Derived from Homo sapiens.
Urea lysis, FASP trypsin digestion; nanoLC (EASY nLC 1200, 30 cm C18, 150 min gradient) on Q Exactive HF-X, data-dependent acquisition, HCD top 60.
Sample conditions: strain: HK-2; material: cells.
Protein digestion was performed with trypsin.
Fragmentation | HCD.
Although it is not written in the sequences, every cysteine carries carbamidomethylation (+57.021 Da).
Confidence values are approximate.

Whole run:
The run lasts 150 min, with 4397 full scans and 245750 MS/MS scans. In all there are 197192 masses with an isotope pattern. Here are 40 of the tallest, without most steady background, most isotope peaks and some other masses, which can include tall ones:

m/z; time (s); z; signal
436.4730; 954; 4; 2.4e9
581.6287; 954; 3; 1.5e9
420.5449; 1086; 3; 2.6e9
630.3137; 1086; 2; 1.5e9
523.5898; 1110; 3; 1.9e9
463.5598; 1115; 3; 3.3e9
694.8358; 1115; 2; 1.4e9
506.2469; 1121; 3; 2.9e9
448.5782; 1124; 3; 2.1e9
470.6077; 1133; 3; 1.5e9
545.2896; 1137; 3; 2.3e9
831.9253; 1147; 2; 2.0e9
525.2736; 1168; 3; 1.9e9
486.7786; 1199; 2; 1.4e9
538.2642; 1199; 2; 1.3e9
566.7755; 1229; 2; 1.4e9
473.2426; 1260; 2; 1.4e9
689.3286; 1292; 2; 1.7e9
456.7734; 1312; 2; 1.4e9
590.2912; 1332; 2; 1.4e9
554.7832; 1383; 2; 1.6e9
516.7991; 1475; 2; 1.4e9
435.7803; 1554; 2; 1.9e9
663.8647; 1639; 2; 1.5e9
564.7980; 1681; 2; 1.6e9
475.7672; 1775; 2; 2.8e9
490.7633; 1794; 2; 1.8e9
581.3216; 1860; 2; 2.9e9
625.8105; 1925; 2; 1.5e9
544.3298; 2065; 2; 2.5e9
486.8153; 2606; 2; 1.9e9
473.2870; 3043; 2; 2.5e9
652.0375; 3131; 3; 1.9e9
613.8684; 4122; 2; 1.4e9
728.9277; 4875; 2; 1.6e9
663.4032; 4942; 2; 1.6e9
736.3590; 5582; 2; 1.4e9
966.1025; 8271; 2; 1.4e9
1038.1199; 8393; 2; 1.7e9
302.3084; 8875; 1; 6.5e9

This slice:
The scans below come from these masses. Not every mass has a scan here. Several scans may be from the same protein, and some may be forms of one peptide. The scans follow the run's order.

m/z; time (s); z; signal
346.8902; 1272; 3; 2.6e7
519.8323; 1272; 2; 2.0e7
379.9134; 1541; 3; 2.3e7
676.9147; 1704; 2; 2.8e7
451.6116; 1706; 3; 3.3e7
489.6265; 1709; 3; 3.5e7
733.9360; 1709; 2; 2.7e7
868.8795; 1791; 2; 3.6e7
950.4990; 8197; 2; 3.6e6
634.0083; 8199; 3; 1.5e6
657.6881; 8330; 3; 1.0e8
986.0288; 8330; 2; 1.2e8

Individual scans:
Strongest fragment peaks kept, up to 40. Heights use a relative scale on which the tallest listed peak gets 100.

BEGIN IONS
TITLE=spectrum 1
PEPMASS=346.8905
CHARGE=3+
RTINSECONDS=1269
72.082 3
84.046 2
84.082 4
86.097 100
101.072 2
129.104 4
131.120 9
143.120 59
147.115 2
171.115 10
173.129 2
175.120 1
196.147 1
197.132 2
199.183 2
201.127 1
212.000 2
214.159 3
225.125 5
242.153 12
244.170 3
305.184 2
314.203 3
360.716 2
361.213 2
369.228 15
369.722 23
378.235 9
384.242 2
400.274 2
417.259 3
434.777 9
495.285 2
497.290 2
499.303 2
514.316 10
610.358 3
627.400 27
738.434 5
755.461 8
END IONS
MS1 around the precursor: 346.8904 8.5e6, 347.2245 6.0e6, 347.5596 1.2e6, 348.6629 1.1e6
Annotation: y1 = 147.12, y2 = 244.17, y3 = 400.27, y4 = 514.32, y5 = 627.40, y5++ = 314.20, y6 = 755.46, y6++ = 378.24, y7++ = 434.78, b2 = 171.12, y1-H2O = 129.10, y4-NH3 = 497.29, y6-NH3 = 738.43, y6-NH3++ = 369.72, a2 = 143.12, int. IQ-CO = 214.16, int. IQ = 242.15, int. LNR = 384.24, imm Q-NH3 = 84.05, imm K-NH3 = 84.08, imm L/I = 86.10, imm Q = 101.07
Hits:
- GLIQLNRPK 0.99
Protein: Enoyl-CoA hydratase, mitochondrial (ECHS1, P30084)

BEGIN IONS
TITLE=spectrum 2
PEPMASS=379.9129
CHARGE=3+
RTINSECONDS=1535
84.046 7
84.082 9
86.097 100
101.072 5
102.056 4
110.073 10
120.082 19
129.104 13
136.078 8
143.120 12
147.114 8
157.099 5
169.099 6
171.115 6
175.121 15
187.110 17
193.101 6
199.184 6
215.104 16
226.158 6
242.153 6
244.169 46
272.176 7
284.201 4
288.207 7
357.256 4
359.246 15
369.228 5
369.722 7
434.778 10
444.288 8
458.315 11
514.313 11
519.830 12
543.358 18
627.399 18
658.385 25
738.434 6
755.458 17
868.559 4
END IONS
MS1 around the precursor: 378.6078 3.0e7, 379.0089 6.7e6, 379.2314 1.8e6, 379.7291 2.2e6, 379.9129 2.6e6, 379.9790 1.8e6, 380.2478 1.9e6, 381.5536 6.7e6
Compared with scan 1, the neutral mass is about 99.07 Da heavier. The peaks in common include that scan's y1, y2, y4, y5, y6 and y7++.
Annotation: y1 = 147.11, y2 = 244.17, y4 = 514.31, y5 = 627.40, y6 = 755.46, y7++ = 434.78, y9++ = 519.83, b2 = 157.10, y2-H2O = 226.16, y6-NH3 = 738.43, y6-NH3++ = 369.72, a2 = 129.10, int. GL-CO = 143.12, int. GL = 171.12, int. IQ = 242.15, int. GLI = 284.20, imm Q-NH3 = 84.05, imm K-NH3 = 84.08, imm L/I = 86.10, imm Q = 101.07
Hits:
- VGLIQLNRPK 0.99
Protein: Enoyl-CoA hydratase, mitochondrial (ECHS1, P30084)

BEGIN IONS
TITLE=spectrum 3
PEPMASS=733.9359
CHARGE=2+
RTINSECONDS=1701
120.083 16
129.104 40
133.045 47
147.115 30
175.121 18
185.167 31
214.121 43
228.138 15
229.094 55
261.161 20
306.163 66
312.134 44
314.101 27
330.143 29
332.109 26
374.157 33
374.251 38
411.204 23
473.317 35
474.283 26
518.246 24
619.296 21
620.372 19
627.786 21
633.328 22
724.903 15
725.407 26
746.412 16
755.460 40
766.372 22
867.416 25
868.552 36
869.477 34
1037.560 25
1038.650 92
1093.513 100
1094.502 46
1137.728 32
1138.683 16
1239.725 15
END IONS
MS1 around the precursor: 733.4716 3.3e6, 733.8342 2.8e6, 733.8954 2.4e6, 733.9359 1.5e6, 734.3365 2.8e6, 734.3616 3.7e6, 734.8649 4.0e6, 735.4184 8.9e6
Annotation: y1 = 147.12, y6 = 755.46, y7 = 868.55, y9 = 1038.65, y10 = 1137.73, b2 = 229.09, b3 = 330.14, y1-H2O = 129.10, b3-H2O = 312.13, b4-H2O = 411.20, parent-NH3++ = 725.41
Hits:
- NNTVGLIQLNRPK 0.99
Protein: Enoyl-CoA hydratase, mitochondrial (ECHS1, P30084)

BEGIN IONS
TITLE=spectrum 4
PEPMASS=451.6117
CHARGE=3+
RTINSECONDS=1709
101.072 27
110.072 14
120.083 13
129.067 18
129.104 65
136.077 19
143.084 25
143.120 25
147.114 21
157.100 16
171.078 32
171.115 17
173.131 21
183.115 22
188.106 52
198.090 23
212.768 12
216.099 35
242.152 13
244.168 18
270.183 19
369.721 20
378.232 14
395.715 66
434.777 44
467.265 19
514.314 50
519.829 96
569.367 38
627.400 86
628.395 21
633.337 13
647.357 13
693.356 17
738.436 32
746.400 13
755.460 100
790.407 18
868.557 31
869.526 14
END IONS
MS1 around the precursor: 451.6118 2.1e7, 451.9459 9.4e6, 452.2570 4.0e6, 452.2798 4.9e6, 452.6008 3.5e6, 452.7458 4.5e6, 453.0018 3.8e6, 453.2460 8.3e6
Compared with scan 3, the neutral mass is about 114.04 Da lighter. The peaks in common include that scan's y1 and y6. Moved by the same mass: that scan's b3 to 216.10 (b2 here).
Annotation: y1 = 147.11, y2 = 244.17, y4 = 514.31, y5 = 627.40, y6 = 755.46, y6++ = 378.23, y7++ = 434.78, y9++ = 519.83, y10++ = 569.37, b2 = 216.10, y1-H2O = 129.10, y6-NH3 = 738.44, y6-NH3++ = 369.72, b2-H2O = 198.09, b5-H2O = 467.27, a2 = 188.11, int. GL-CO = 143.12, int. VG = 157.10, int. GL = 171.12, int. IQ = 242.15, int. VGL = 270.18, imm Q = 101.07
Hits:
- NTVGLIQLNRPK 0.99
Protein: Enoyl-CoA hydratase, mitochondrial (ECHS1, P30084)

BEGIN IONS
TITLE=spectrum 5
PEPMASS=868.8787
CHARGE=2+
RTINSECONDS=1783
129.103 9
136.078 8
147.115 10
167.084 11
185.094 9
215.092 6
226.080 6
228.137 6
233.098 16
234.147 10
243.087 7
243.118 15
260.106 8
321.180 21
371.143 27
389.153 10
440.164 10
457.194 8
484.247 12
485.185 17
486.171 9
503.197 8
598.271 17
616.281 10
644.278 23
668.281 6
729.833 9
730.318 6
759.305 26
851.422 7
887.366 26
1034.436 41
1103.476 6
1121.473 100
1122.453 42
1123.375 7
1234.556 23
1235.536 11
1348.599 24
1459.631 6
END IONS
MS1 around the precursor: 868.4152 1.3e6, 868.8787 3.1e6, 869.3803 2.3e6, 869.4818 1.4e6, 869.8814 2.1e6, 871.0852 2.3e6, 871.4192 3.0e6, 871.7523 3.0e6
Annotation: y1 = 147.12, y2 = 234.15, y3 = 321.18, y4 = 484.25, y5 = 644.28, y6 = 759.31, y7 = 887.37, y8 = 1034.44, y9 = 1121.47, y10 = 1234.56, y11 = 1348.60, b3 = 389.15, b4 = 503.20, b5 = 616.28, y1-H2O = 129.10, y12-NH3 = 1459.63, y12-H2O++ = 729.83, y12-NH3++ = 730.32, b3-H2O = 371.14, b4-H2O = 485.19, b4-NH3 = 486.17, b5-H2O = 598.27, a2 = 233.10, int. NL = 228.14, imm Y = 136.08
Hits:
- EMQNLSFQDCYSSK 0.99
Protein: Enoyl-CoA hydratase, mitochondrial (ECHS1, P30084)

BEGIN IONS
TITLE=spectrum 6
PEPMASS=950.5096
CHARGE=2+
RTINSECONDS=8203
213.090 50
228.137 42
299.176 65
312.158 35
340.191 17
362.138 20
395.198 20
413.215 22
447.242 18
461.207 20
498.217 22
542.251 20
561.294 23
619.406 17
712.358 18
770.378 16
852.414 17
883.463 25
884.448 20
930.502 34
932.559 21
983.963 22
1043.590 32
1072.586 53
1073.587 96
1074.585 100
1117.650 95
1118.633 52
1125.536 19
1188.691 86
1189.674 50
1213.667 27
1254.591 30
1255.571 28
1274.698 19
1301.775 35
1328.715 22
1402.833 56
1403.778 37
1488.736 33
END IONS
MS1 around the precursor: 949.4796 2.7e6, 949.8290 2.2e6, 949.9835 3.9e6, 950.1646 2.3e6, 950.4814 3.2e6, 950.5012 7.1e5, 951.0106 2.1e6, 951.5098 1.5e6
Annotation: y8 = 930.50, y9 = 1043.59, y12 = 1328.72, y13 = 1488.74, b2 = 228.14, b3 = 299.18
Hits:
- LNALCDGLIDELNQALK 0.90
Protein: Enoyl-CoA hydratase, mitochondrial (ECHS1, P30084)

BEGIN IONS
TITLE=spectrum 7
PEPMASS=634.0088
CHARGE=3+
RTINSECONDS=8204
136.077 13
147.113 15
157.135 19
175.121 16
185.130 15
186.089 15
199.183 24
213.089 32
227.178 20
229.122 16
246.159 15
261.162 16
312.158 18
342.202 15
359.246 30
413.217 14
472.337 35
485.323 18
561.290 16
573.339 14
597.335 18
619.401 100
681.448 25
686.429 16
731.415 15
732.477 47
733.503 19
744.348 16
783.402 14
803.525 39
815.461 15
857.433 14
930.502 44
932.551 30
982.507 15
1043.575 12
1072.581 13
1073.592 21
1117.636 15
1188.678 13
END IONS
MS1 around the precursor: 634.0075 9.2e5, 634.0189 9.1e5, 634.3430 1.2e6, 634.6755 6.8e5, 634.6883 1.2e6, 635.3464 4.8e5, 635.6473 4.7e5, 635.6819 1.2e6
Annotation: y1 = 147.11, y5 = 573.34, y6 = 686.43, y7 = 815.46, y8 = 930.50, y9 = 1043.58, b7 = 744.35, b8 = 857.43
Hits:
- LNALCDGLIDELNQALK 0.90
Protein: Enoyl-CoA hydratase, mitochondrial (ECHS1, P30084)

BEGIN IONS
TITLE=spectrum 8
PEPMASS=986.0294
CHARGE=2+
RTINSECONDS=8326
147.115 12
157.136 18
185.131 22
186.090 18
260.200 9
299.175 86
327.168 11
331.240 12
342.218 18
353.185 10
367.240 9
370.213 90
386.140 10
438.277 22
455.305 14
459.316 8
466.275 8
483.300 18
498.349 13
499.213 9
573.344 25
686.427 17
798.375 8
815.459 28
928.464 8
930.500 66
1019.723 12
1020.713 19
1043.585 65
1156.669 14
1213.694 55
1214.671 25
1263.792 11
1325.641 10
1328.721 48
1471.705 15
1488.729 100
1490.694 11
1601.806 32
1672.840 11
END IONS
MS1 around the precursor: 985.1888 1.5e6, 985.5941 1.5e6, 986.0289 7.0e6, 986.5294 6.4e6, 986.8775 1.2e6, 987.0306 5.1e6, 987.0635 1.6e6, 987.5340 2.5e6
Relative to scan 6, this peptide measures about 71.04 Da heavier. Shared peaks include scan 6's y8, y9 and y12. Moved by the same mass: scan 6's b2 to 299.18 (b3 here), b3 to 370.21 (b4 here).
Annotation: y1 = 147.12, y2 = 260.20, y3 = 331.24, y5 = 573.34, y6 = 686.43, y8 = 930.50, y9 = 1043.59, y10 = 1156.67, y11 = 1213.69, y12 = 1328.72, b2 = 185.13, b3 = 299.18, b4 = 370.21, b5 = 483.30, b9 = 928.46, b4-NH3 = 353.19, b5-NH3 = 466.28, a2 = 157.14, a4 = 342.22, a5 = 455.31, int. NA = 186.09
Hits:
- ALNALCDGLIDELNQALK 0.99
Protein: Enoyl-CoA hydratase, mitochondrial (ECHS1, P30084)

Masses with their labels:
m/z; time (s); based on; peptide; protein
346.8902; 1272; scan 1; GLIQLNRPK; ECHS1
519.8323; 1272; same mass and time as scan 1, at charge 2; GLIQLNRPK; ECHS1
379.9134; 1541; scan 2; VGLIQLNRPK; ECHS1
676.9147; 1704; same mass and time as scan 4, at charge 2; NTVGLIQLNRPK; ECHS1
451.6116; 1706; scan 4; NTVGLIQLNRPK; ECHS1
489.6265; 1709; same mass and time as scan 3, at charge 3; NNTVGLIQLNRPK; ECHS1
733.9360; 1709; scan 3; NNTVGLIQLNRPK; ECHS1
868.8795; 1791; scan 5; EMQNLSFQDCYSSK; ECHS1
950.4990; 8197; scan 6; LNALCDGLIDELNQALK; ECHS1
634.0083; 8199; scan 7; LNALCDGLIDELNQALK; ECHS1
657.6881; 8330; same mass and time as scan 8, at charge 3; ALNALCDGLIDELNQALK; ECHS1
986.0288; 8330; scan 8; ALNALCDGLIDELNQALK; ECHS1

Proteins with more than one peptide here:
- Scans 1, 2, 3, 4, 5, 6, 7 and 8: 7 peptides of Enoyl-CoA hydratase, mitochondrial (ECHS1, P30084). These scans cover residues 44-74 and 102-115 of its 290 residues.